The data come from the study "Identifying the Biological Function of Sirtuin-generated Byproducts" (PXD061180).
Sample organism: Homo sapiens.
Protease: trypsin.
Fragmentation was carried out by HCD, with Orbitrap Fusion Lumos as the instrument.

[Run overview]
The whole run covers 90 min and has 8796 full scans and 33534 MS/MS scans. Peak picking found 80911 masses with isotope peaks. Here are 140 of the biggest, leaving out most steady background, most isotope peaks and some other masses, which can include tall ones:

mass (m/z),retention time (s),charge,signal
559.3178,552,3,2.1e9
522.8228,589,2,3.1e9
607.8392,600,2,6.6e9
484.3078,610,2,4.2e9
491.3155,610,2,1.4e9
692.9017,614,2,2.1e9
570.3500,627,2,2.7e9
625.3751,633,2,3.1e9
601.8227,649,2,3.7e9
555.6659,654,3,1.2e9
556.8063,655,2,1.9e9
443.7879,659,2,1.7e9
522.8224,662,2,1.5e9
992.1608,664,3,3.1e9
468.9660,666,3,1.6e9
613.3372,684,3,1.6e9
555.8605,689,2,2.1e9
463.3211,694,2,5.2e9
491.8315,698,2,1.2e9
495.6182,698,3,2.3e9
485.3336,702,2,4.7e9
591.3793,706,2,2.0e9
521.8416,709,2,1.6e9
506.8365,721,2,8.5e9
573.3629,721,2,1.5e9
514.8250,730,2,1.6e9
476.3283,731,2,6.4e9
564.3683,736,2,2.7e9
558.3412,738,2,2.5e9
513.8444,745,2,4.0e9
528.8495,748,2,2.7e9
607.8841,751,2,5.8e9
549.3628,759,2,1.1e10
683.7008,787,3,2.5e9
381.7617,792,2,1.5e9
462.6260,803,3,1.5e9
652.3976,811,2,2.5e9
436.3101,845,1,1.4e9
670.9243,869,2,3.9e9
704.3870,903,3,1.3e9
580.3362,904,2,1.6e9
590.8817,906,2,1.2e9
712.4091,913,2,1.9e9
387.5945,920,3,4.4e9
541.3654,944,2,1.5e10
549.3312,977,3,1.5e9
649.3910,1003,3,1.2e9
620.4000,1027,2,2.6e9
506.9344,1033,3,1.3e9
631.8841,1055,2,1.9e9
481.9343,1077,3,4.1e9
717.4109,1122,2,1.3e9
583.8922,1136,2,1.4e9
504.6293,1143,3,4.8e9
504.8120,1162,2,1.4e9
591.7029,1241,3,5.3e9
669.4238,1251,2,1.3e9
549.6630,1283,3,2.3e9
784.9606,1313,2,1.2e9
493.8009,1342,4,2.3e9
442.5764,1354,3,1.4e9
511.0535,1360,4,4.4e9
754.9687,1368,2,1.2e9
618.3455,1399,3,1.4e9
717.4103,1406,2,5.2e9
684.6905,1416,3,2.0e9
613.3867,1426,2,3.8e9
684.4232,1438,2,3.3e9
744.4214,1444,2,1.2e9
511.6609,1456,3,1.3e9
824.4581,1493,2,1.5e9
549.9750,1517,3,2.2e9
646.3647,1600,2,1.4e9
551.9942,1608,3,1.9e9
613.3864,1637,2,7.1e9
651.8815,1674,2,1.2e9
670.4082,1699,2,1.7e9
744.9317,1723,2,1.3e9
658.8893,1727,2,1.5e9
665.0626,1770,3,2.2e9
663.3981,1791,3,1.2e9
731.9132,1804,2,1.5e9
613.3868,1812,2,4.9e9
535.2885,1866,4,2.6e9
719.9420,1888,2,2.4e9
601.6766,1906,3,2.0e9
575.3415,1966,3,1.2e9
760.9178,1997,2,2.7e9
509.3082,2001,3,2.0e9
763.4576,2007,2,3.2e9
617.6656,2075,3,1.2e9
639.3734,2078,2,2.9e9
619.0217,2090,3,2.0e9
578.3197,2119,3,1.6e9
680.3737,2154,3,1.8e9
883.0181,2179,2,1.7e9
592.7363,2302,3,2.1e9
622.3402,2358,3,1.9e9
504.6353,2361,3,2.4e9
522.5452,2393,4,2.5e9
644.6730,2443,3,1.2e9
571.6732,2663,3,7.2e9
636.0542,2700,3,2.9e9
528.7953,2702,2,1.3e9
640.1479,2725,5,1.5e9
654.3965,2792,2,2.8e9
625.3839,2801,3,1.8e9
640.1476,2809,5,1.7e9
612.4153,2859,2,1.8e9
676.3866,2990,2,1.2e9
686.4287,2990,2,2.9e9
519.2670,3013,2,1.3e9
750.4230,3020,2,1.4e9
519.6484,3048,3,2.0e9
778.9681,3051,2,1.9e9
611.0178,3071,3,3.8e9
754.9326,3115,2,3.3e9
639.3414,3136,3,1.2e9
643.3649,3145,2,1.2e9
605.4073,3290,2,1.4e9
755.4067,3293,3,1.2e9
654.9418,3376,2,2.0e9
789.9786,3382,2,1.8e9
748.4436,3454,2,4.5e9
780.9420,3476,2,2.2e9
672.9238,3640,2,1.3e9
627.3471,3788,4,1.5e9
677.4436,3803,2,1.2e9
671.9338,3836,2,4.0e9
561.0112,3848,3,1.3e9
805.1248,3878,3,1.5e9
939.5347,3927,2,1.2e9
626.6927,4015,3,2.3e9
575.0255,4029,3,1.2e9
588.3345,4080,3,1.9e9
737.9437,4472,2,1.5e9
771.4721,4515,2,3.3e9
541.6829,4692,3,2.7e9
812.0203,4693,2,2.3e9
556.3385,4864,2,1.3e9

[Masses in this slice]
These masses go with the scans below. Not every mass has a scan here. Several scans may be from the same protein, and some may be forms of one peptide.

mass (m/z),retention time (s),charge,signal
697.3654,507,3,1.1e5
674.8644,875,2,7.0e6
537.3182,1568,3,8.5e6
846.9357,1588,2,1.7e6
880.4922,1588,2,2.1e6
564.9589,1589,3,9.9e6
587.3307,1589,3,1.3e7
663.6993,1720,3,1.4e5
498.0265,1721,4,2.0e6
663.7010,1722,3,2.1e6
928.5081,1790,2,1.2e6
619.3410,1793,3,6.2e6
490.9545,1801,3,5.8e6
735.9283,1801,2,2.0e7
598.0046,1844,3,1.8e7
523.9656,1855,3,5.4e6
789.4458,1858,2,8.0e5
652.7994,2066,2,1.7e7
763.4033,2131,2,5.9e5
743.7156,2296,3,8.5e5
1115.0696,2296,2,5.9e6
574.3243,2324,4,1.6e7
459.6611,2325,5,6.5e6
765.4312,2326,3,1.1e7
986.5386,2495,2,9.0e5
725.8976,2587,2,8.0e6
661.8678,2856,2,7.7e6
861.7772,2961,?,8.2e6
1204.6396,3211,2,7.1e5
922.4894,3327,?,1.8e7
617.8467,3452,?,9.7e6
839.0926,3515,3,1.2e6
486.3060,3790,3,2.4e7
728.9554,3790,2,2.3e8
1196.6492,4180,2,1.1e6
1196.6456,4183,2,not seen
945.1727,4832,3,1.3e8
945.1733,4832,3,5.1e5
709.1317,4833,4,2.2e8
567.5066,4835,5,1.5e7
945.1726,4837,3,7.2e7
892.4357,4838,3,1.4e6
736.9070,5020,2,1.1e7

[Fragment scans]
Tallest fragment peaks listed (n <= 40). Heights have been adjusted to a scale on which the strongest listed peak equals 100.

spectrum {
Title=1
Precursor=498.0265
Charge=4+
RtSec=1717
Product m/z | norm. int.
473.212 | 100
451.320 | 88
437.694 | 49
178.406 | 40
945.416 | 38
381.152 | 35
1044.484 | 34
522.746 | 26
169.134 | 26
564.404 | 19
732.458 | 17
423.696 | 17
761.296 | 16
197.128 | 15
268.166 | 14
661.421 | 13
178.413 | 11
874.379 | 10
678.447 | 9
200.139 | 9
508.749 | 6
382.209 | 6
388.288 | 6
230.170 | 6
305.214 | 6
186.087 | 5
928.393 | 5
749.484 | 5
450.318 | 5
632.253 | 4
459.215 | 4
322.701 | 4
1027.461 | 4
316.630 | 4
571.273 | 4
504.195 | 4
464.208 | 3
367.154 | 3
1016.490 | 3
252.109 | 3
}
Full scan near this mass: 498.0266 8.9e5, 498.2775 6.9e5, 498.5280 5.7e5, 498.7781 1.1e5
Ion assignments:
y1 +K[TMTpro]	451.320
y2 +L	564.404
y3 +N	678.447
y4 +A	749.484
b2 +NH	252.109
b4 +DH	504.195
b5 +Q	632.253
b5^2	316.630
b6 +E	761.296
b6^2	381.152
b7 +I	874.379
b7^2	437.694
b8 +A	945.416
b8^2	473.212
b9 +V	1044.484
b9^2	522.746
b10^2 +P	571.273
y3-NH3	661.421
y4-NH3	732.458
b8-NH3	928.393
b8-H2O^2	464.208
b9-NH3	1027.461
a9	1016.490
VP-CO internal	169.134
AN internal	186.087
VP internal	197.128
AVP internal	268.166
PVAN internal	382.209
whole tag	305.214
Candidate sequences:
1. NHDHQEIAVPVANLK[TMTpro] | high

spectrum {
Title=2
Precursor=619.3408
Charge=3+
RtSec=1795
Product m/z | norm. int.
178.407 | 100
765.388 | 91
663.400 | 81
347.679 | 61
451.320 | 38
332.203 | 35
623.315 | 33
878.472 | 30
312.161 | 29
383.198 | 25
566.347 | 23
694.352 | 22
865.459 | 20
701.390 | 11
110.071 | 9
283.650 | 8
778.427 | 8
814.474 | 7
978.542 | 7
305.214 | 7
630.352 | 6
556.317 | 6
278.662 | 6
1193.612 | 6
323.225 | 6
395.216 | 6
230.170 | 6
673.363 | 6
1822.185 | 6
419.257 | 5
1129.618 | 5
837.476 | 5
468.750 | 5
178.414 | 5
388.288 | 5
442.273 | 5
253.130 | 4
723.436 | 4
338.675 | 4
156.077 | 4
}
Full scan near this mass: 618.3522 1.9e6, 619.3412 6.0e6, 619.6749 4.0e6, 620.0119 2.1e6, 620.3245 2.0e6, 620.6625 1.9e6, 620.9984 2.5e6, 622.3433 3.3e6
Ion assignments:
y1 +K[TMTpro]	451.320
y2 +D	566.347
y3 +P	663.400
y3^2	332.203
y4 +D	778.427
y5 +S	865.459
y6 +L	978.542
b2 +[TMTpro]-GG	419.257
b4 +M[Oxidation]G	623.315
b5 +A	694.352
b6 +A	765.388
b7 +L	878.472
b10 +LSD	1193.612
b5-CH4SO	630.352
b6-CH4SO	701.390
b7-CH4SO	814.474
b10-CH4SO	1129.618
whole tag	305.214
Candidate sequences:
1. [TMTpro]-GGM[Oxidation]GAALLSDPDK[TMTpro] | high

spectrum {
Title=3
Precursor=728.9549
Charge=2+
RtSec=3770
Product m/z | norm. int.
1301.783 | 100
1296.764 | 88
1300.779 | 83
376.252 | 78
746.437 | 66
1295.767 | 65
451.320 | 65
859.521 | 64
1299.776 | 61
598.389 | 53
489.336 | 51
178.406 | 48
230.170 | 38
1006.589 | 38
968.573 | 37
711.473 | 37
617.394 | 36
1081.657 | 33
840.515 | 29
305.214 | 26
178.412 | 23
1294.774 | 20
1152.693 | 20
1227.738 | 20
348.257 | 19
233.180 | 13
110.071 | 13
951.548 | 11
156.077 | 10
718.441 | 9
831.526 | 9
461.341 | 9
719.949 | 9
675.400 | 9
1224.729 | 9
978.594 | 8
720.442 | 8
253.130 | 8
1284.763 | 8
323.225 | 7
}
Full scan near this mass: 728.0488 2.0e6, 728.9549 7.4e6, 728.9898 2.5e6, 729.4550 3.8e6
Ion assignments:
y1 +K[TMTpro]	451.320
y2 +F	598.389
y3 +L	711.473
y4 +E	840.515
y5 +Q	968.573
y6 +I	1081.657
b1 +[TMTpro]-A	376.252
b2 +I	489.336
b3 +Q	617.394
b4 +E	746.437
b5 +L	859.521
b6 +F	1006.589
y5-NH3	951.548
a1	348.257
a2	461.341
a4	718.441
a5	831.526
a6	978.594
precursor-H2O^2	719.949
precursor-NH3^2	720.442
whole tag	305.214
Candidate sequences:
1. [TMTpro]-AIQELFK[TMTpro] | high

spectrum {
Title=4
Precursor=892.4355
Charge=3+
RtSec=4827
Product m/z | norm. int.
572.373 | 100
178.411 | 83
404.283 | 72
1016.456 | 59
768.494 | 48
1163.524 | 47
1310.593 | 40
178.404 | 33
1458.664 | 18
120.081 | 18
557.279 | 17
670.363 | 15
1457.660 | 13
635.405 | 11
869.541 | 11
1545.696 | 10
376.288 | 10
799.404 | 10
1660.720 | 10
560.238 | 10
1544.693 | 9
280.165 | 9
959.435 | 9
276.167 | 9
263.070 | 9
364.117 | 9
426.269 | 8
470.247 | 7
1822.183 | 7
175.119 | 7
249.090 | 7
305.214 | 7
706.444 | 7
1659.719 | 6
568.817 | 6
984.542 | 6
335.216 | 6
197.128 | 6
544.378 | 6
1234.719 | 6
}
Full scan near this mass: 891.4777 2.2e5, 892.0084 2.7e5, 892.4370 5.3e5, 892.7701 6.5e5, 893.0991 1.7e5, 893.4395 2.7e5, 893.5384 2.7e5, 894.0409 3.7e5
Ion assignments:
y1 +R	175.119
y2 +T	276.167
y4 +GH	470.247
y5 +S	557.279
y6 +L	670.363
y7 +E	799.404
y8 +C[Carbamidomethyl]	959.435
y9 +G	1016.456
y10 +F	1163.524
y11 +F	1310.593
y12 +F	1457.660
y13 +S	1544.693
y14 +D	1659.719
b1 +[TMTpro]-V	404.283
b3 +PA	572.373
b5 +PV	768.494
b6 +T	869.541
a1	376.288
a3	544.378
PV internal	197.128
TM[Oxidation] internal	249.090
M[Oxidation]D internal	263.070
TM[Oxidation]D internal	364.117
PVTM[Oxidation]D internal	560.238
immonium F	120.081
whole tag	305.214
y12 iso1	1458.664
y13 iso1	1545.696
y14 iso1	1660.720
Candidate sequences:
1. [TMTpro]-VPAPVTM[Oxidation]DSFFFGC[Carbamidomethyl]ELSGHTR | high

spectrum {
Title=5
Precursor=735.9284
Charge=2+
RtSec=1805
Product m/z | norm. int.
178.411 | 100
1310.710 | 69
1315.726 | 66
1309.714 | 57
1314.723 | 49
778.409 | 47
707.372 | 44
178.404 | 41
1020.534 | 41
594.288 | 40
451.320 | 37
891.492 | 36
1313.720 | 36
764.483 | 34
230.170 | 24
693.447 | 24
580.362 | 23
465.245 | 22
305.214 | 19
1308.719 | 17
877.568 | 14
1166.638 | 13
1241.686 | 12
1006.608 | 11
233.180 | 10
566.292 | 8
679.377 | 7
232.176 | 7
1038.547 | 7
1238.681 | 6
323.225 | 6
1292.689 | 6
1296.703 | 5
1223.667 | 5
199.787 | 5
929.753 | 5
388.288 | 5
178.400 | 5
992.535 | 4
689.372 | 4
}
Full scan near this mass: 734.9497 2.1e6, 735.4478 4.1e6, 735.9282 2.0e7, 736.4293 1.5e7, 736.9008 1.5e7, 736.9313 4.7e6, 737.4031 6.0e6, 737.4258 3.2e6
Ion assignments:
y1 +K[TMTpro]	451.320
y2 +E	580.362
y3 +L	693.447
y4 +A	764.483
y5 +I	877.568
y6 +E	1006.608
b1 +[TMTpro]-C[Carbamidomethyl]	465.245
b2 +E	594.288
b3 +I	707.372
b4 +A	778.409
b5 +L	891.492
b6 +E	1020.534
a2	566.292
a3	679.377
a6	992.535
whole tag	305.214
Candidate sequences:
1. [TMTpro]-C[Carbamidomethyl]EIALEK[TMTpro] | high

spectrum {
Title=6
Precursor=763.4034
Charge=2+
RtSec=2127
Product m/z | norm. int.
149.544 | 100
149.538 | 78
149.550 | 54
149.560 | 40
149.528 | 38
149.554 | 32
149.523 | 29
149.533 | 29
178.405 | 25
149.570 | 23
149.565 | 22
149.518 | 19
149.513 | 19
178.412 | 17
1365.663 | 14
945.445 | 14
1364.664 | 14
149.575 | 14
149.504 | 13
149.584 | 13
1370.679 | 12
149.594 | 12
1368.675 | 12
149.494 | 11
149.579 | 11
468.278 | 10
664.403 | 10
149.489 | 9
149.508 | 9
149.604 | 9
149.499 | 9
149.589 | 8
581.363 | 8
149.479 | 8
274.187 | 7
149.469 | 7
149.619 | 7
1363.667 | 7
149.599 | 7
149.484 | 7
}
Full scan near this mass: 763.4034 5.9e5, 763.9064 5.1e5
Ion assignments:
y2 +VR	274.187
y8	945.445
b1 +[TMTpro]-Y	468.278
b2 +L	581.363
Candidate sequences:
1. [TMTpro]-YLPMAENEVR | low

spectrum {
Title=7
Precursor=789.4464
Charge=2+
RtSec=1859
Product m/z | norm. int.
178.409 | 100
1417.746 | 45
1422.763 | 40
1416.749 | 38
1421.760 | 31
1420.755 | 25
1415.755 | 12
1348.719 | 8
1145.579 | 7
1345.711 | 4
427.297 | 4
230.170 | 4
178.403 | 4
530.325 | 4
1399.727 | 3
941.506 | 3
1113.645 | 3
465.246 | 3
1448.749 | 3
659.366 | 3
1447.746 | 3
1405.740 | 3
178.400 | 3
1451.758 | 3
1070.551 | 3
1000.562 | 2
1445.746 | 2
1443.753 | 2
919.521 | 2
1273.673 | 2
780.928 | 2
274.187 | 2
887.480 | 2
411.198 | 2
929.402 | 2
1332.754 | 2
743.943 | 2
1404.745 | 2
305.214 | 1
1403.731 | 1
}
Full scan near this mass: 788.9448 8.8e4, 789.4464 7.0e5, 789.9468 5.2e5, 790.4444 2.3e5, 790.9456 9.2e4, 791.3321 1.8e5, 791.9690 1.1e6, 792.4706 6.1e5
Ion assignments:
y3 +E[Cation:Na]GK[TMTpro]	659.366
y5 +VE	887.480
y6 +I	1000.562
y7 +I	1113.645
b1 +[TMTpro]-C[Carbamidomethyl]	465.246
b5	919.521
b6 +E[Cation:Na]	1070.551
precursor-NH3^2	780.928
whole tag	305.214
Candidate sequences:
1. [TMTpro]-C[Carbamidomethyl]IIVEEGK[TMTpro], carrying a sodium ion in place of a proton (+21.982 Da) at an undetermined site | low

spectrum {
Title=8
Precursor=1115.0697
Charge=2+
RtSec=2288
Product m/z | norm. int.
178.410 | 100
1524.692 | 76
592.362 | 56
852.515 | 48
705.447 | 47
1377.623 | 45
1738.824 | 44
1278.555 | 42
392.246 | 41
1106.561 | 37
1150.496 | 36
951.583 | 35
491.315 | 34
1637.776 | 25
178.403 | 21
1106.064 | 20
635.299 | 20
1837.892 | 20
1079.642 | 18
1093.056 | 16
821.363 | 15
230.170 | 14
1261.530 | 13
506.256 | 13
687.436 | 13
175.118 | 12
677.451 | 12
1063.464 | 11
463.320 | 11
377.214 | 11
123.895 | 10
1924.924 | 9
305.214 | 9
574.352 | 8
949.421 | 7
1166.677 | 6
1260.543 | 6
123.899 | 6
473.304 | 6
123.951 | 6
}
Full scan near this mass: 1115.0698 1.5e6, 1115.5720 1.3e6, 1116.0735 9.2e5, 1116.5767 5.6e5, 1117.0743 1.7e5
Ion assignments:
y1 +R	175.118
y3 +TT	377.214
y4 +E	506.256
y5 +E	635.299
y7 +GE	821.363
y8 +Q	949.421
y9 +N	1063.464
y10 +S	1150.496
y11 +Q	1278.555
y12 +V	1377.623
y13 +F	1524.692
y14 +I	1637.776
y15 +T	1738.824
y16 +V	1837.892
b1 +[TMTpro]-S	392.246
b2 +V	491.315
b3 +T	592.362
b4 +I	705.447
b5 +F	852.515
b6 +V	951.583
b7 +Q	1079.642
b8 +S	1166.677
y11-H2O	1260.543
y11-NH3	1261.530
b2-H2O	473.304
b3-H2O	574.352
b4-H2O	687.436
a2	463.320
a4	677.451
precursor-H2O^2	1106.064
precursor-NH3^2	1106.561
whole tag	305.214
Candidate sequences:
1. [TMTpro]-SVTIFVQSNQGEEETTR | high

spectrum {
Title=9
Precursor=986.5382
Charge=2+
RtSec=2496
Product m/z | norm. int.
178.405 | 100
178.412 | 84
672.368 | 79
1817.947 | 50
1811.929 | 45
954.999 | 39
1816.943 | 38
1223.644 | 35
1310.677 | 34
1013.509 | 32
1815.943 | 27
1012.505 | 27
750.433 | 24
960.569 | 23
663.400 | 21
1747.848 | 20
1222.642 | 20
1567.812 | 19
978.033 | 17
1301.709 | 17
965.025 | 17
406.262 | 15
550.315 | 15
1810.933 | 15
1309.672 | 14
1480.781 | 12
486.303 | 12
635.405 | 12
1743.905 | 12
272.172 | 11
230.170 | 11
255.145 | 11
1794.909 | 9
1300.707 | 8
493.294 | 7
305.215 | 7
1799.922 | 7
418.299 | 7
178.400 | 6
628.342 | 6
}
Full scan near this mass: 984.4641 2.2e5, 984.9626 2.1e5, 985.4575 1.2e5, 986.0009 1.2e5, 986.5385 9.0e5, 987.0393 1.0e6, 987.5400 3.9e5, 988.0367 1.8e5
Ion assignments:
y2 +PR	272.172
y4 +LT	486.303
y6 +GE	672.368
y9 +PQD	1012.505
y11 +PL	1222.642
y12 +S	1309.672
b1 +[TMTpro]-T	406.262
b2 +S	493.294
b3 +G	550.315
b4 +I	663.400
b5 +S	750.433
b7 +PL	960.569
b10 +PQD	1300.707
y2-NH3	255.145
a4	635.405
precursor-NH3^2	978.033
whole tag	305.215
y9 iso1	1013.509
Candidate sequences:
1. [TMTpro]-TSGISPLPQDGELTPR | high

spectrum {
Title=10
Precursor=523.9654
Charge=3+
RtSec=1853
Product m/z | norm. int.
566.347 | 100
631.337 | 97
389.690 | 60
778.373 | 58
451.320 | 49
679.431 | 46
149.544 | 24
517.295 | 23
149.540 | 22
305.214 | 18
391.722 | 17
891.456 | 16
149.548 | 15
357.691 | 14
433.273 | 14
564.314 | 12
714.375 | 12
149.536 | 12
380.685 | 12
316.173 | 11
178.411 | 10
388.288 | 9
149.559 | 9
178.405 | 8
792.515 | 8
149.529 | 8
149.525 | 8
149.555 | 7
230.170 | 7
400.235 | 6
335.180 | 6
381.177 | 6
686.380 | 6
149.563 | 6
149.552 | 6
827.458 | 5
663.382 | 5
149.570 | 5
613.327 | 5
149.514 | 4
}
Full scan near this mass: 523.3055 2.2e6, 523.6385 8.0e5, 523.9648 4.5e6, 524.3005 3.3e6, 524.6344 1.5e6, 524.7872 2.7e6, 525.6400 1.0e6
Ion assignments:
y1 +K[TMTpro]	451.320
y2 +D	566.347
y3 +L	679.431
y4 +L	792.515
b2 +[TMTpro]-PD	517.295
b3 +N	631.337
b4 +M[Oxidation]	778.373
b5 +L	891.456
b3-H2O	613.327
b4-CH4SO	714.375
b5-CH4SO	827.458
whole tag	305.214
Candidate sequences:
1. [TMTpro]-PDNM[Oxidation]LLDK[TMTpro] | high

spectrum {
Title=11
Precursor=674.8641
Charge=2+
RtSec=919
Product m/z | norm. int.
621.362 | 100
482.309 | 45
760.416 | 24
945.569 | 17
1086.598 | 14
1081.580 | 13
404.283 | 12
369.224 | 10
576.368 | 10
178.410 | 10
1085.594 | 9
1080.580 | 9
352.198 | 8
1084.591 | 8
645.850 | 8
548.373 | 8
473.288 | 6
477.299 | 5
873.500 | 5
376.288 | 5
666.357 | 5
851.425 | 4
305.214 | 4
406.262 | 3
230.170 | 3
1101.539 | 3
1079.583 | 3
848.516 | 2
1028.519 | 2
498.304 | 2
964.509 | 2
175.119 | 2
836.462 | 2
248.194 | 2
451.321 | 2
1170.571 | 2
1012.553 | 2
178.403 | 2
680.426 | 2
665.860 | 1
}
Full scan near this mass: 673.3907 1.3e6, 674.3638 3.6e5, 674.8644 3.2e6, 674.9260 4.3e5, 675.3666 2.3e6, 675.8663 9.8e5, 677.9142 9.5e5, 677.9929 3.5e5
Ion assignments:
y1 +R	175.119
y4 +IPP[Oxidation]	498.304
b1 +[TMTpro]-T	406.262
b2 +A	477.299
b3 +V	576.368
b5 +C[Carbamidomethyl]D	851.425
b6 +I	964.509
a3	548.373
precursor-H2O^2	665.860
precursor-NH3^2	666.357
whole tag	305.214
Candidate sequences:
1. [TMTpro]-TAVC[Carbamidomethyl]DIPP[Oxidation]R | very low
2. [TMTpro]-TAVC[Carbamidomethyl]DIP[Oxidation]PR | very low
Too few site-determining ions to place the modification firmly.

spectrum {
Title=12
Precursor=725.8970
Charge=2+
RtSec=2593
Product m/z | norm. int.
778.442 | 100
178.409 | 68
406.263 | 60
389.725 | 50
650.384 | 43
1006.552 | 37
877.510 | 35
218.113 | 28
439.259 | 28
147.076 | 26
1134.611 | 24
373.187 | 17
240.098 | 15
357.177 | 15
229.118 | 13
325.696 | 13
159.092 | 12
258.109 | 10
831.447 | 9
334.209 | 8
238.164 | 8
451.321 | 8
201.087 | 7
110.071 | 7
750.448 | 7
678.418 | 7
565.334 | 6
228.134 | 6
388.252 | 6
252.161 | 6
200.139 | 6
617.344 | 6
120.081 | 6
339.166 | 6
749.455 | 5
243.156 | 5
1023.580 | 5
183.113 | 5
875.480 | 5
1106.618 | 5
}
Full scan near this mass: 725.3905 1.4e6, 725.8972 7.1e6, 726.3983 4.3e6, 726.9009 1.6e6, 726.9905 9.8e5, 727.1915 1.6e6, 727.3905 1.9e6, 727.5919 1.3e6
Ion assignments:
y1 +Q	147.076
y2 +A	218.113
b1 +[TMTpro]-T	406.263
b3 +PF	650.384
b4 +Q	778.442
b5 +V	877.510
b6 +E	1006.552
b7 +Q	1134.611
y2-NH3	201.087
a4	750.448
a7	1106.618
QV-CO internal	200.139
QV internal	228.134
VE internal	229.118
EQ-H2O internal	240.098
EQ internal	258.109
QVE-H2O internal	339.166
QVE internal	357.177
PFQ internal	373.187
immonium F	120.081
Candidate sequences:
1. [TMTpro]-TPFQVEQVAQ | high

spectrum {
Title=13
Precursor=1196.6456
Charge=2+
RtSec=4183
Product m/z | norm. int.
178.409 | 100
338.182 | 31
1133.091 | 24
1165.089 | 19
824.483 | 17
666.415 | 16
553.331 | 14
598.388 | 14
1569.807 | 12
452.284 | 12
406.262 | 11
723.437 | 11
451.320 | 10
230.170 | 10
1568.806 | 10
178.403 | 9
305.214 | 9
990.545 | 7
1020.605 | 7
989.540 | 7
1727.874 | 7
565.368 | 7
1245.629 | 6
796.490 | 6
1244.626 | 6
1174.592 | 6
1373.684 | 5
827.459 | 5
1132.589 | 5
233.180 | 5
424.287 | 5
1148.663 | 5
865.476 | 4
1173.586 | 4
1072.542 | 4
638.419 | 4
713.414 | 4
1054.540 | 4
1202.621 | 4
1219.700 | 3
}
Ion assignments:
y1 +K[TMTpro]	451.320
y2 +F	598.388
y3 +D	713.414
y4 +N	827.459
y6 +NM	1072.542
y7 +T	1173.586
y8 +A	1244.626
y11 +PVQ	1568.806
b1 +[TMTpro]-T	406.262
b2 +F	553.331
b3 +I	666.415
b4 +G	723.437
b5 +T	824.483
b7 +PV	1020.605
b8 +Q	1148.663
b9 +A	1219.700
y6-H2O	1054.540
a3	638.419
a5	796.490
whole tag	305.214
y7 iso1	1174.592
y8 iso1	1245.629
y11 iso1	1569.807
Candidate sequences:
1. [TMTpro]-TFIGTPVQATNMNDFK[TMTpro] | high

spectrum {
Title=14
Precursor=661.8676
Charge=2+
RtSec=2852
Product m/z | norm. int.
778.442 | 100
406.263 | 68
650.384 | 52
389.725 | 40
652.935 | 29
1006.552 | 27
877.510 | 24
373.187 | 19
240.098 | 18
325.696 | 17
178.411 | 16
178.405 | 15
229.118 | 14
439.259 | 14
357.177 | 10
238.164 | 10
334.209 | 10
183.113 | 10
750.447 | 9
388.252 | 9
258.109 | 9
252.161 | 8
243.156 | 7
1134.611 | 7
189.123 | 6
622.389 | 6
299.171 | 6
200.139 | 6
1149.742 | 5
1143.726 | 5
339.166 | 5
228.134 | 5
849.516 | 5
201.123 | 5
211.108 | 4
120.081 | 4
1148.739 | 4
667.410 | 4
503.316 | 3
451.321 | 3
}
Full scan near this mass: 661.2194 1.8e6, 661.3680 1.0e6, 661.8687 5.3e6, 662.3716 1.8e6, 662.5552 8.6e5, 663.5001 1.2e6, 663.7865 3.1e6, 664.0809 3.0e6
Compared with scan 12, the neutral mass is about 128.06 Da lighter. Shared peaks include that scan's b1, b3, b4, b5, b6 and b7.
Ion assignments:
y2 +VA	189.123
b1 +[TMTpro]-T	406.263
b2 +P	503.316
b3 +F	650.384
b4 +Q	778.442
b5 +V	877.510
b6 +E	1006.552
b7 +Q	1134.611
y3-H2O	299.171
a3	622.389
a4	750.447
a5	849.516
QV-CO internal	200.139
VE-CO internal	201.123
VE-H2O internal	211.108
QV internal	228.134
VE internal	229.118
EQ-H2O internal	240.098
EQ internal	258.109
QVE-H2O internal	339.166
QVE internal	357.177
PFQ internal	373.187
immonium F	120.081
Candidate sequences:
1. [TMTpro]-TPFQVEQVA | high

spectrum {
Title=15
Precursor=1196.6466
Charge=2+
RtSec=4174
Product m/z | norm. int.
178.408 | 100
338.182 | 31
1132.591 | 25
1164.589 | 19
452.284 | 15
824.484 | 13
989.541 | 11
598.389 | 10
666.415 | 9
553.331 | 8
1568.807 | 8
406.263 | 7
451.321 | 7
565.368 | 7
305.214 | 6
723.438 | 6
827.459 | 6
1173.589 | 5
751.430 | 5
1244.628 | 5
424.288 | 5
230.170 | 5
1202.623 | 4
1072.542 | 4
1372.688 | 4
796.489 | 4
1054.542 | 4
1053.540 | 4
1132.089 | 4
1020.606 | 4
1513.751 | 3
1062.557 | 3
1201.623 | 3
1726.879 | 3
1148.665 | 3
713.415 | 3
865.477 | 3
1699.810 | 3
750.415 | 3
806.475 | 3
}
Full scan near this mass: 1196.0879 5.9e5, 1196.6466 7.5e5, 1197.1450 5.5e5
The same precursor as scan 13 and at about the same time. The peaks in common include scan 13's y1, y2, y3, y4, y6, y7, y8 and y11.
Ion assignments:
y1 +K[TMTpro]	451.321
y2 +F	598.389
y3 +D	713.415
y4 +N	827.459
y6 +NM	1072.542
y7 +T	1173.589
y8 +A	1244.628
y9 +Q	1372.688
y11 +PV	1568.807
y13 +GT	1726.879
b1 +[TMTpro]-T	406.263
b2 +F	553.331
b3 +I	666.415
b4 +G	723.438
b5 +T	824.484
b7 +PV	1020.606
b8 +Q	1148.665
y6-H2O	1054.542
b5-H2O	806.475
a5	796.489
whole tag	305.214
Candidate sequences:
1. [TMTpro]-TFIGTPVQATNMNDFK[TMTpro] | high

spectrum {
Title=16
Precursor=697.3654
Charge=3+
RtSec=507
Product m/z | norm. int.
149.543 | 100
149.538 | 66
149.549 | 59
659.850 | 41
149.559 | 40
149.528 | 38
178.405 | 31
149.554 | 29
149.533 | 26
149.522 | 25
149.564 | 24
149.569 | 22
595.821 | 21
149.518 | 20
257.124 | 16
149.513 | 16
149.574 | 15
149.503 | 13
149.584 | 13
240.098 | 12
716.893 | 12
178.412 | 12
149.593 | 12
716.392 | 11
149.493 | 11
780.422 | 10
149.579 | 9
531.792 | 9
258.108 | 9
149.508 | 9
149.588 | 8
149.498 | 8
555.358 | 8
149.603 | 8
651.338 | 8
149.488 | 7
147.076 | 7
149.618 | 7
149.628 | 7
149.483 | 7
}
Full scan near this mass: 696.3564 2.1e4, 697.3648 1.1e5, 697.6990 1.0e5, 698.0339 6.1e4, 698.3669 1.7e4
Ion assignments:
y1 +Q	147.076
b2 +[TMTpro]-LH	555.358
b6^2	531.792
b7^2 +Q	595.821
b8^2 +Q	659.850
b9^2 +I	716.392
b10^2 +Q	780.422
y2-H2O	257.124
y2-NH3	258.108
b8-NH3^2	651.338
b9^2 iso1	716.893
Candidate sequences:
1. [TMTpro]-LHHQNQQQIQQQQQ | high

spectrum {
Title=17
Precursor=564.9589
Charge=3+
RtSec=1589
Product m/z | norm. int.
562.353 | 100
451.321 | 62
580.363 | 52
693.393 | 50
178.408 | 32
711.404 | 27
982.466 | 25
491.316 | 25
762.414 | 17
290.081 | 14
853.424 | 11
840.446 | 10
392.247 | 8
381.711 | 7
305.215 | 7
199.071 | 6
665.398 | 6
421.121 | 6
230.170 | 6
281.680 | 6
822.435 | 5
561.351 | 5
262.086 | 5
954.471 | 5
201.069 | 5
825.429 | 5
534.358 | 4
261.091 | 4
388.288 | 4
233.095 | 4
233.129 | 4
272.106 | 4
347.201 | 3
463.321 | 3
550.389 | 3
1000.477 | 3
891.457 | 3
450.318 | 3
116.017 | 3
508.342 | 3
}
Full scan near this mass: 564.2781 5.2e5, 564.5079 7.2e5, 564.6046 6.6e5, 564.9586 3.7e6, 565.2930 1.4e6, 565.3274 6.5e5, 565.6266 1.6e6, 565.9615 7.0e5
Ion assignments:
y1 +K[TMTpro]	451.321
y2 +E	580.363
y3 +M	711.404
y4 +E	840.446
y5 +C[Carbamidomethyl]	1000.477
b1 +[TMTpro]-S	392.247
b2 +V	491.316
b3 +A	562.353
b4 +M	693.393
b5 +C[Carbamidomethyl]	853.424
b6 +E	982.466
y2-H2O^2	281.680
y3-H2O^2	347.201
y4-H2O	822.435
a2	463.321
a3	534.358
a4	665.398
a5	825.429
a6	954.471
EM-CO internal	233.095
EM internal	261.091
C[Carbamidomethyl]E-CO internal	262.086
C[Carbamidomethyl]E internal	290.081
MC[Carbamidomethyl]E internal	421.121
whole tag	305.215
Candidate sequences:
1. [TMTpro]-SVAMC[Carbamidomethyl]EMEK[TMTpro] | high

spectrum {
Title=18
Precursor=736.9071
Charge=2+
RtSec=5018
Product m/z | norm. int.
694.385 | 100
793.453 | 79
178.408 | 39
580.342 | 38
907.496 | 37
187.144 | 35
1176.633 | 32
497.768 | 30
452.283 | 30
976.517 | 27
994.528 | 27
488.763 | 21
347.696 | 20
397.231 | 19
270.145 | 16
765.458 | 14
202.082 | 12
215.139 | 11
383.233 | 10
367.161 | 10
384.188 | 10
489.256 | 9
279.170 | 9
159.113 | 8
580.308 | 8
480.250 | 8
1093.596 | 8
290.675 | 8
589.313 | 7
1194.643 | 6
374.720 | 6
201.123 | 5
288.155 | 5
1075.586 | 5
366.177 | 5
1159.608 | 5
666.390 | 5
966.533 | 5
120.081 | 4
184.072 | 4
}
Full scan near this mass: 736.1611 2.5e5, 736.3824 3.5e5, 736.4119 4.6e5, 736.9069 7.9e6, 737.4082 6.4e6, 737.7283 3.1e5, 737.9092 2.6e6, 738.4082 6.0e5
Ion assignments:
y2 +IF	279.170
b1 +[TMTpro]-F	452.283
b2 +Q	580.342
b3 +N	694.385
b4 +V	793.453
b5 +N	907.496
b6 +S	994.528
b7 +V	1093.596
b8 +T	1194.643
b6-H2O	976.517
b7-H2O	1075.586
b8-H2O	1176.633
a3	666.390
a4	765.458
a6	966.533
NS-H2O internal	184.072
TI-CO internal	187.144
VT internal	201.123
NS internal	202.082
TI internal	215.139
SVT-H2O internal	270.145
SVT internal	288.155
immonium F	120.081
Candidate sequences:
1. [TMTpro]-FQNVNSVTIF | high

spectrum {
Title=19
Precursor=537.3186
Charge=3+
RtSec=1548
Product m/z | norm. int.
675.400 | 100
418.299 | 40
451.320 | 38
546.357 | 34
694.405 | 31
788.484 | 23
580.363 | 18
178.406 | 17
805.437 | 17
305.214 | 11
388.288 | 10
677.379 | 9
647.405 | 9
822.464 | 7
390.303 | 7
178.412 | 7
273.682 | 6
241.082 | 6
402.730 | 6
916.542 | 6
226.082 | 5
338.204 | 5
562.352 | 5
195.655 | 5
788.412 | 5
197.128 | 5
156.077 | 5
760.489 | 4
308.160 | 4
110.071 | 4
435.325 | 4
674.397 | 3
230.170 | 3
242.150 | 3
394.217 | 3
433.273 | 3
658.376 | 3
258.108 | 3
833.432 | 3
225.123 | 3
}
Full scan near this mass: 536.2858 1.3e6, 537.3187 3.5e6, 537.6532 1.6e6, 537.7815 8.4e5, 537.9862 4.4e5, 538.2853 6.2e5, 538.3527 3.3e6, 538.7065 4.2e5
Ion assignments:
y1 +K[TMTpro]	451.320
y2 +E	580.363
y3 +N	694.405
y4 +Q	822.464
b1 +[TMTpro]-I	418.299
b2 +Q	546.357
b3 +E	675.400
b4 +L	788.484
b5 +Q	916.542
y2-H2O	562.352
y3-NH3	677.379
y4-NH3	805.437
y4-H2O^2	402.730
b3-NH3	658.376
a1	390.303
a3	647.405
a4	760.489
LQ internal	242.150
QE internal	258.108
whole tag	305.214
Candidate sequences:
1. [TMTpro]-IQELQNEK[TMTpro] | high

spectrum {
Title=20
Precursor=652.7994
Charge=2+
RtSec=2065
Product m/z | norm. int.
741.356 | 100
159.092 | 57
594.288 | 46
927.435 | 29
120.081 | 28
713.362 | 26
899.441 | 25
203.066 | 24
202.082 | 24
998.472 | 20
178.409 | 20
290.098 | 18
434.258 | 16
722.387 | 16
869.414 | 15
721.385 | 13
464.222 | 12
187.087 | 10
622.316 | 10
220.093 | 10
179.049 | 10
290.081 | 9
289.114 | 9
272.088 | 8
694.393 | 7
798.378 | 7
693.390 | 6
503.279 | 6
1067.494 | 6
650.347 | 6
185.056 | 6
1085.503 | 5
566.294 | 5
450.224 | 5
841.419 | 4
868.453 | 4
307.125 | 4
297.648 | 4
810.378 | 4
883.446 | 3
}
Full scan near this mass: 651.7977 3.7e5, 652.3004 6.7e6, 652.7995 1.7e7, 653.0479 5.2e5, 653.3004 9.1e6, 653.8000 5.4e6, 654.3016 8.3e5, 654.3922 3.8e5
Ion assignments:
y2 +NS	220.093
y3 +S	307.125
b1 +[TMTpro]-E	434.258
b2 +C[Carbamidomethyl]	594.288
b3 +F	741.356
b4 +W	927.435
b5 +A	998.472
b6 +S	1085.503
y2-H2O	202.082
y2-NH3	203.066
y3-H2O	289.114
y3-NH3	290.098
b6-H2O	1067.494
a2	566.294
a3	713.362
a4	899.441
immonium F	120.081
immonium W	159.092
Candidate sequences:
1. [TMTpro]-EC[Carbamidomethyl]FWASNS | high

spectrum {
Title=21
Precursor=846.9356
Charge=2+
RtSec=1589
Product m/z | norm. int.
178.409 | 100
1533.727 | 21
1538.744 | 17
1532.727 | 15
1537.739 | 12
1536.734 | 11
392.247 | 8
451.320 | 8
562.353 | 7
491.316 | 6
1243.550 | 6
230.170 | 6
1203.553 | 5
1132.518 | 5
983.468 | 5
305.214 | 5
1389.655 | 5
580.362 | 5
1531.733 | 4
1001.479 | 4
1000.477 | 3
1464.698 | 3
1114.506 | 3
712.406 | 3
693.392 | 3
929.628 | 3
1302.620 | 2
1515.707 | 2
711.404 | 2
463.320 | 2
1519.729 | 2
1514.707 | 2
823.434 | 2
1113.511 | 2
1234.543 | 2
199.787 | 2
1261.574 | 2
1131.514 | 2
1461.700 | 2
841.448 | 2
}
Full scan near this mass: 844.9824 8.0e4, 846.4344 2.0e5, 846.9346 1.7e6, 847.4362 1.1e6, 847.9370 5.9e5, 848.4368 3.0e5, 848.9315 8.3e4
Same neutral mass as scan 17, in a different charge state and at about the same time. Shared peaks include scan 17's b1, b2, b3, b4, y1, y2, y3 and y5.
Ion assignments:
y1 +K[TMTpro]	451.320
y2 +E	580.362
y3 +M	711.404
y5 +C[Carbamidomethyl]E	1000.477
y6 +M	1131.514
b1 +[TMTpro]-S	392.247
b2 +V	491.316
b3 +A	562.353
b4 +M	693.392
b7 +C[Carbamidomethyl]EM	1113.511
a2	463.320
whole tag	305.214
b7 iso1	1114.506
Candidate sequences:
1. [TMTpro]-SVAMC[Carbamidomethyl]EMEK[TMTpro] | high

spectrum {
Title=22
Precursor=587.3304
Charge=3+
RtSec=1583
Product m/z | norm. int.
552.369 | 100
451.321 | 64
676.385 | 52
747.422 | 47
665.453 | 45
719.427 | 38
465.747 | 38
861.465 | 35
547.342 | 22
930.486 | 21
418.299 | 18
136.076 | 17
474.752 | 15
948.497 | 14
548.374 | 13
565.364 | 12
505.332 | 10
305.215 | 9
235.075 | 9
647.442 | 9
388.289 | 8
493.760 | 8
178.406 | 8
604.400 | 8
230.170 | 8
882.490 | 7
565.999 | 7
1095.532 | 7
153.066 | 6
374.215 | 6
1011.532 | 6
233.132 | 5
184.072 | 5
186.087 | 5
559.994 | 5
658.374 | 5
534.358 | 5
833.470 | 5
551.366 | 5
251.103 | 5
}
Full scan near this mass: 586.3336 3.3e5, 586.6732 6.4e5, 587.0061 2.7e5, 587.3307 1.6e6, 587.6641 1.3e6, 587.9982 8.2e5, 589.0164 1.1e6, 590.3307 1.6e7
Ion assignments:
y1 +K[TMTpro]	451.321
y2 +T	552.369
y3 +L	665.453
b1 +[TMTpro]-L	418.299
b2 +E	547.342
b3 +E	676.385
b4 +A	747.422
b5 +N	861.465
b6 +S	948.497
b7 +M[Oxidation]	1095.532
y2-H2O	534.358
y3-H2O	647.442
y5-NH3	882.490
b3-H2O	658.374
b6-H2O	930.486
a4	719.427
a5	833.470
precursor-CH4SO^3	565.999
AN internal	186.087
SM[Oxidation] internal	235.075
whole tag	305.215
Candidate sequences:
1. [TMTpro]-LEEANSM[Oxidation]LTK[TMTpro] | high

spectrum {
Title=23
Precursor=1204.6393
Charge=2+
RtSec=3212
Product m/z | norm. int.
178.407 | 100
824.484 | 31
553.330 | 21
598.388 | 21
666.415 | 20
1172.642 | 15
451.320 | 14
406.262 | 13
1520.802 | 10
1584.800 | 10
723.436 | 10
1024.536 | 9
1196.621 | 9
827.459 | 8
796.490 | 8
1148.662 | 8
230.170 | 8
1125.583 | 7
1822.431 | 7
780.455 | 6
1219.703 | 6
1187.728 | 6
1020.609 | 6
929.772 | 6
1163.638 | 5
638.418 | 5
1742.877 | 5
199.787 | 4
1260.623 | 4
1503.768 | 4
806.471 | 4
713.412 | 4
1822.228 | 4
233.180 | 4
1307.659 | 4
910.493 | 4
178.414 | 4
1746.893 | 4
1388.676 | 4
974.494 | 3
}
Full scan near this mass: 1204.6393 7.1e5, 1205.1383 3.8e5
Compared with scan 15, the neutral mass is about 15.99 Da heavier. Recurring here: scan 15's b4, b5, b7, b8, y1, y2, y3 and y4. Moved by the same mass: that scan's y8 to 1260.623, y9 to 1388.676, y11 to 1584.800, y13 to 1742.877.
Ion assignments:
y1 +K[TMTpro]	451.320
y2 +F	598.388
y3 +D	713.412
y4 +N	827.459
y5 +M[Oxidation]	974.494
y8 +ATN	1260.623
y9 +Q	1388.676
y11 +PV	1584.800
y13 +GT	1742.877
b1 +[TMTpro]-T	406.262
b2 +F	553.330
b3 +I	666.415
b4 +G	723.436
b5 +T	824.484
b7 +PV	1020.609
b8 +Q	1148.662
b9 +A	1219.703
y5-CH4SO	910.493
y6-CH4SO	1024.536
y7-CH4SO	1125.583
y8-CH4SO	1196.621
y11-CH4SO	1520.802
b5-H2O	806.471
b14-CH4SO	1746.893
a3	638.418
a5	796.490
precursor-CH4SO^2	1172.642
Candidate sequences:
1. [TMTpro]-TFIGTPVQATNM[Oxidation]NDFK[TMTpro] | high

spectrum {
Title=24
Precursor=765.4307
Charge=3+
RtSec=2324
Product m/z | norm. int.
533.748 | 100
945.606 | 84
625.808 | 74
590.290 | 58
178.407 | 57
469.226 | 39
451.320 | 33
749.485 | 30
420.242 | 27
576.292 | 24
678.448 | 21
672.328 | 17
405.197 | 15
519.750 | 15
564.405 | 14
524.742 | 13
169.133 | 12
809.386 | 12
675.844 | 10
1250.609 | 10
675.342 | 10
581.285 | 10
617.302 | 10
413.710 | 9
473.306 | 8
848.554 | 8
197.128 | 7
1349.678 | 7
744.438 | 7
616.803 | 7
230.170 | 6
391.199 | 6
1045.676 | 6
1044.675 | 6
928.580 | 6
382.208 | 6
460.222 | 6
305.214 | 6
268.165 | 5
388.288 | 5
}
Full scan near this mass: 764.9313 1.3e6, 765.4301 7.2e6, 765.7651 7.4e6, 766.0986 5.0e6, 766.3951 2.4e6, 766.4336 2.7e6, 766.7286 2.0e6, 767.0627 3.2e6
Relative to scan 1, the neutral mass is about 305.19 Da heavier. Shared peaks include that scan's y1, y2, y3 and y4. Shifted by that mass, divided by the ion's charge: scan 1's b4 to 809.386, b5^2 to 469.226, b6^2 to 533.748, b7^2 to 590.290, b8 to 1250.609.
Ion assignments:
y1 +K[TMTpro]	451.320
y2 +L	564.405
y3 +N	678.448
y4 +A	749.485
y5 +V	848.554
y6 +P	945.606
y6^2	473.306
y7 +V	1044.675
b1 +[TMTpro]-N[Deamidated]	420.242
b3 +HD	672.328
b4 +H	809.386
b4^2	405.197
b5^2 +Q	469.226
b6^2 +E	533.748
b7^2 +I	590.290
b8 +A	1250.609
b8^2	625.808
b9 +V	1349.678
b9^2	675.342
y6-NH3	928.580
b5-H2O^2	460.222
b6-H2O^2	524.742
b7-H2O^2	581.285
b8-H2O^2	616.803
VP-CO internal	169.133
VP internal	197.128
AVP internal	268.165
PVAN internal	382.208
whole tag	305.214
b8-H2O^2 iso1	617.302
b9^2 iso1	675.844
y7 iso1	1045.676
Candidate sequences:
1. [TMTpro]-N[Deamidated]HDHQEIAVPVANLK[TMTpro] | high

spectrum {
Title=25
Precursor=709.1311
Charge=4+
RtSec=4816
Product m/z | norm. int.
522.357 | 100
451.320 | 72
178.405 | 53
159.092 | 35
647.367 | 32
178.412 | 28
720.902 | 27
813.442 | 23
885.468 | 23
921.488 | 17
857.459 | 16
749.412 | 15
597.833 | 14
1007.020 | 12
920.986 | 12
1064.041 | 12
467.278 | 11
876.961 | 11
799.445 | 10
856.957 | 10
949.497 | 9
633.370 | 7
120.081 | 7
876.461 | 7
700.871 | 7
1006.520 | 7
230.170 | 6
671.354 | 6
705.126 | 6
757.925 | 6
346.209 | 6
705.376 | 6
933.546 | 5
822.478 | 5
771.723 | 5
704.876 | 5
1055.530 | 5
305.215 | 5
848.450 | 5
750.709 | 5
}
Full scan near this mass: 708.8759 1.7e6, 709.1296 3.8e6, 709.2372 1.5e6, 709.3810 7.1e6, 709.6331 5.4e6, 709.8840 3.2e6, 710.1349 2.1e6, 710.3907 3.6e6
Ion assignments:
y1 +K[TMTpro]	451.320
y2 +A	522.357
y4 +NW	822.478
b5	933.546
b5^2	467.278
b7^2 +NF	597.833
b8^2 +V	647.367
b9^2 +F	720.902
b10^2 +G	749.412
b11^2 +Q	813.442
b12^2 +S	856.957
b13^2 +G	885.468
b14^2 +A	920.986
b15^2 +G	949.497
b16^2 +N	1006.520
y3-NH3^2	346.209
b12-NH3^2	848.450
b13-H2O^2	876.461
b13-NH3^2	876.961
precursor-NH3^4	704.876
immonium F	120.081
immonium W	159.092
whole tag	305.215
precursor-NH3^4 iso1	705.126
precursor-NH3^4 iso2	705.376
b12^2 iso1	857.459
b14^2 iso1	921.488
b16^2 iso1	1007.020
Candidate sequences:
1. [TMTpro]-IFRPDNFVFGQSGAGNNWAK[TMTpro] | high

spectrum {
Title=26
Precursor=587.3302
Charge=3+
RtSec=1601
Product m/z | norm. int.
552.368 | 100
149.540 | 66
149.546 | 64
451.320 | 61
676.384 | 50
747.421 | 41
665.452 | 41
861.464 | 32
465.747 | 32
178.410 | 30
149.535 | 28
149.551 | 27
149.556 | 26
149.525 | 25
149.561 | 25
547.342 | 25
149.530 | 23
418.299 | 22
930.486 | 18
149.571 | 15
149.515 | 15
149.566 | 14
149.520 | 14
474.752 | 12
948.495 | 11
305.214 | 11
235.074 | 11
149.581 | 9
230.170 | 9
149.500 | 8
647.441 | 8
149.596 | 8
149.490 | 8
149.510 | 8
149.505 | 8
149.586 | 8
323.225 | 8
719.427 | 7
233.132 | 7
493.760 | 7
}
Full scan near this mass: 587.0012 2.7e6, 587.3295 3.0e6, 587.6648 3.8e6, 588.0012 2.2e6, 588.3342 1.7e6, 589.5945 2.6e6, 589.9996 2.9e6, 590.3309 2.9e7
The same precursor as scan 22 and at about the same time. Recurring here: that scan's b2, b3, b4, b5, b6, y1, y2 and y3.
Ion assignments:
y1 +K[TMTpro]	451.320
y2 +T	552.368
y3 +L	665.452
b1 +[TMTpro]-L	418.299
b2 +E	547.342
b3 +E	676.384
b4 +A	747.421
b5 +N	861.464
b6 +S	948.495
y3-H2O	647.441
b6-H2O	930.486
a4	719.427
SM[Oxidation] internal	235.074
whole tag	305.214
Candidate sequences:
1. [TMTpro]-LEEANSM[Oxidation]LTK[TMTpro] | high

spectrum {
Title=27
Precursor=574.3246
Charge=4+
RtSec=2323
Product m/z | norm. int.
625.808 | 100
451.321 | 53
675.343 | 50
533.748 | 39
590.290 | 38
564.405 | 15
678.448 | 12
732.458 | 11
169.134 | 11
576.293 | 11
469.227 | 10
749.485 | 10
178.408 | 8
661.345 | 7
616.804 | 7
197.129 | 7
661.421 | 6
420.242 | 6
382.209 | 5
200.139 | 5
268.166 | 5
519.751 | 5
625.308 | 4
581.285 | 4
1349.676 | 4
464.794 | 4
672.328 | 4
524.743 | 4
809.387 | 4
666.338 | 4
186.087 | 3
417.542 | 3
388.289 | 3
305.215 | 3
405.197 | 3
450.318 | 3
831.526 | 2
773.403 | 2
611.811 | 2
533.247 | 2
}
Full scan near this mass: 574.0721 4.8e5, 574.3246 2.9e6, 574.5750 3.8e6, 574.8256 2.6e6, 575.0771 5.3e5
The same neutral mass as scan 24, at another charge and at about the same time. Shared peaks include that scan's b7^2, b8^2, b9, b9^2, y1, y2, y3 and y4.
Ion assignments:
y1 +K[TMTpro]	451.321
y2 +L	564.405
y3 +N	678.448
y4 +A	749.485
b1 +[TMTpro]-N[Deamidated]	420.242
b3 +HD	672.328
b4 +H	809.387
b4^2	405.197
b5^2 +Q	469.227
b6^2 +E	533.748
b7^2 +I	590.290
b8^2 +A	625.808
b8^3	417.542
b9 +V	1349.676
b9^2	675.343
b11^2 +PV	773.403
y3-NH3	661.421
y4-NH3	732.458
y5-NH3	831.526
y6-NH3^2	464.794
b6-H2O^2	524.743
b7-H2O^2	581.285
b8-H2O^2	616.804
b9-H2O^2	666.338
VP-CO internal	169.134
AN internal	186.087
VP internal	197.129
AVP internal	268.166
PVAN internal	382.209
whole tag	305.215
Candidate sequences:
1. [TMTpro]-N[Deamidated]HDHQEIAVPVANLK[TMTpro] | high

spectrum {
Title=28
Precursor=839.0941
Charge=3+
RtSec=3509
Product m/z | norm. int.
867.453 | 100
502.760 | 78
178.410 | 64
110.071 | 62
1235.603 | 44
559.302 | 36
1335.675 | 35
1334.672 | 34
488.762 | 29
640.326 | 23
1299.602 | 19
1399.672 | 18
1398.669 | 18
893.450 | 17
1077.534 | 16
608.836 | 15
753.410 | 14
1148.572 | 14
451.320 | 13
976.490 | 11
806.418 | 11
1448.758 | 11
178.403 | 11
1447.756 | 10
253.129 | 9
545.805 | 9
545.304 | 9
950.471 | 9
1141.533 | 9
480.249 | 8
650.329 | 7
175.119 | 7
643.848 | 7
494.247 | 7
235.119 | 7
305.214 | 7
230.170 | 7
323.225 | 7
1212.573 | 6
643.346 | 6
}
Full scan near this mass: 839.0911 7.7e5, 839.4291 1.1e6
Ion assignments:
y1 +R	175.119
y5	650.329
y7 +GV	806.418
y8 +S	893.450
y10 +TM[Oxidation]	1141.533
y11 +A	1212.573
y12 +S	1299.602
y13 +V	1398.669
b3 +[TMTpro]-YGD	640.326
b4 +L	753.410
b5 +N	867.453
b6^2 +H	502.760
b7^2 +L	559.302
b8^2 +V	608.836
y9-CH4SO	976.490
y10-CH4SO	1077.534
y11-CH4SO	1148.572
y12-CH4SO	1235.603
y13-CH4SO	1334.672
y14-CH4SO	1447.756
b6-NH3^2	494.247
b9-H2O^2	643.346
immonium H	110.071
whole tag	305.214
b9-H2O^2 iso1	643.848
y13-CH4SO iso1	1335.675
y13 iso1	1399.672
y14-CH4SO iso1	1448.758
Candidate sequences:
1. [TMTpro]-YGDLNHLVSATM[Oxidation]SGVTTC[Carbamidomethyl]LR | high

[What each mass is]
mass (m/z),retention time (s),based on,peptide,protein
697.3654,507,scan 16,[TMTpro]-LHHQNQQQIQQQQQ,MED15
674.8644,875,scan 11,[TMTpro]-TAVC[Carbamidomethyl]DIPP[Oxidation]R (only a guess),"TUBB4A (or a close relative), if the peptide is right"
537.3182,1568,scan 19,[TMTpro]-IQELQNEK[TMTpro],ROCK1
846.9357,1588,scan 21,[TMTpro]-SVAMC[Carbamidomethyl]EMEK[TMTpro],ROCK1
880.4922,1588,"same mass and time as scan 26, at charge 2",[TMTpro]-LEEANSM[Oxidation]LTK[TMTpro],ROCK1
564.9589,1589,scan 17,[TMTpro]-SVAMC[Carbamidomethyl]EMEK[TMTpro],ROCK1
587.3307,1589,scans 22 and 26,[TMTpro]-LEEANSM[Oxidation]LTK[TMTpro],ROCK1
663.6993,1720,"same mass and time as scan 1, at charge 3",NHDHQEIAVPVANLK[TMTpro],NPM3
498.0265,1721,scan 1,NHDHQEIAVPVANLK[TMTpro],NPM3
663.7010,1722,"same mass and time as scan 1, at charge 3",NHDHQEIAVPVANLK[TMTpro],NPM3
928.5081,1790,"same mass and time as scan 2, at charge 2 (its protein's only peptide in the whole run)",[TMTpro]-GGM[Oxidation]GAALLSDPDK[TMTpro],DUS2 (rests on one peptide)
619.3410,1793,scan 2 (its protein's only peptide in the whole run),[TMTpro]-GGM[Oxidation]GAALLSDPDK[TMTpro],DUS2 (rests on one peptide)
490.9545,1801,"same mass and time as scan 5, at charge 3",[TMTpro]-C[Carbamidomethyl]EIALEK[TMTpro],MED15
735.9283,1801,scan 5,[TMTpro]-C[Carbamidomethyl]EIALEK[TMTpro],MED15
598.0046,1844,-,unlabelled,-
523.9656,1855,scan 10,[TMTpro]-PDNM[Oxidation]LLDK[TMTpro],ROCK1 (or a close relative)
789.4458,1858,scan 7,[TMTpro]-C[Carbamidomethyl]IIVEEGK[TMTpro] with a sodium ion in place of a proton (+21.982 Da); the site is not settled (only a guess),"DSTN, if the peptide is right"
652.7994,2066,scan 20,[TMTpro]-EC[Carbamidomethyl]FWASNS,MOCS2
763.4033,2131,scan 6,[TMTpro]-YLPMAENEVR (only a guess),"MOCS2, if the peptide is right"
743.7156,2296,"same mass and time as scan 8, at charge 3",[TMTpro]-SVTIFVQSNQGEEETTR,TXNL1
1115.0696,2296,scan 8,[TMTpro]-SVTIFVQSNQGEEETTR,TXNL1
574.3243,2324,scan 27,[TMTpro]-N[Deamidated]HDHQEIAVPVANLK[TMTpro],NPM3
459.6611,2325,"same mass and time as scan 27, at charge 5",[TMTpro]-N[Deamidated]HDHQEIAVPVANLK[TMTpro],NPM3
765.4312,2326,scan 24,[TMTpro]-N[Deamidated]HDHQEIAVPVANLK[TMTpro],NPM3
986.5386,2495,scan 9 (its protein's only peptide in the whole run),[TMTpro]-TSGISPLPQDGELTPR,RNF130 (rests on one peptide)
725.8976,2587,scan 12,[TMTpro]-TPFQVEQVAQ,DCPS
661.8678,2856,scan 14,[TMTpro]-TPFQVEQVA,DCPS
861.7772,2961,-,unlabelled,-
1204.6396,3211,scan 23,[TMTpro]-TFIGTPVQATNM[Oxidation]NDFK[TMTpro],TXNL1
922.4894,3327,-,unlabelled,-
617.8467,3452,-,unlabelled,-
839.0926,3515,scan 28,[TMTpro]-YGDLNHLVSATM[Oxidation]SGVTTC[Carbamidomethyl]LR,TUBB4A (or a close relative)
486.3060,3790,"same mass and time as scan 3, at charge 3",[TMTpro]-AIQELFK[TMTpro],TUBB4A (or a close relative)
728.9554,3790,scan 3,[TMTpro]-AIQELFK[TMTpro],TUBB4A (or a close relative)
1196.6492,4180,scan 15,[TMTpro]-TFIGTPVQATNMNDFK[TMTpro],TXNL1
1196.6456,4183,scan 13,[TMTpro]-TFIGTPVQATNMNDFK[TMTpro],TXNL1
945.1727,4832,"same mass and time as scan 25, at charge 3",[TMTpro]-IFRPDNFVFGQSGAGNNWAK[TMTpro],TUBB4A (or a close relative)
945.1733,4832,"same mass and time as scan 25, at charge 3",[TMTpro]-IFRPDNFVFGQSGAGNNWAK[TMTpro],TUBB4A (or a close relative)
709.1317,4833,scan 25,[TMTpro]-IFRPDNFVFGQSGAGNNWAK[TMTpro],TUBB4A (or a close relative)
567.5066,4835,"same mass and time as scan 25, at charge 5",[TMTpro]-IFRPDNFVFGQSGAGNNWAK[TMTpro],TUBB4A (or a close relative)
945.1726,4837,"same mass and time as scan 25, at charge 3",[TMTpro]-IFRPDNFVFGQSGAGNNWAK[TMTpro],TUBB4A (or a close relative)
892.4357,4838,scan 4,[TMTpro]-VPAPVTM[Oxidation]DSFFFGC[Carbamidomethyl]ELSGHTR,NPM3
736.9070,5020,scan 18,[TMTpro]-FQNVNSVTIF,TXNL1

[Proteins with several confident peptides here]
- Scans 1, 4, 24 and 27: 2 peptides of Nucleoplasmin-3 (NPM3, O75607). These scans cover residues 28-48 and 88-102 of its 178 residues.
- Scans 3, 25 and 28: 3 peptides of Tubulin beta-4A chain (TUBB4A, P04350). These scans cover residues 84-103, 222-241 and 373-379 of its 444 residues. Each could also come from a close relative. Scan 11 may belong here too.
- Scans 5 and 16: 2 peptides of Mediator of RNA polymerase II transcription subunit 15 (MED15, Q96RN5). These scans cover residues 223-236 and 588-594 of its 788 residues.
- Scans 8, 13, 15, 18 and 23: 3 peptides of Thioredoxin-like protein 1 (TXNL1, O43396). These scans cover residues 238-259 and 264-279 of its 289 residues.
- Scans 10, 17, 19, 21, 22 and 26: 4 peptides of Rho-associated protein kinase 1 (ROCK1, Q13464). These scans cover residues 201-208, 710-718, 878-885 and 941-950 of its 1354 residues. 1 of the peptides could also come from a close relative.
- Scans 12 and 14: 2 peptides of m7GpppX diphosphatase (DCPS, Q96C86). These scans cover residues 87-96 of its 337 residues.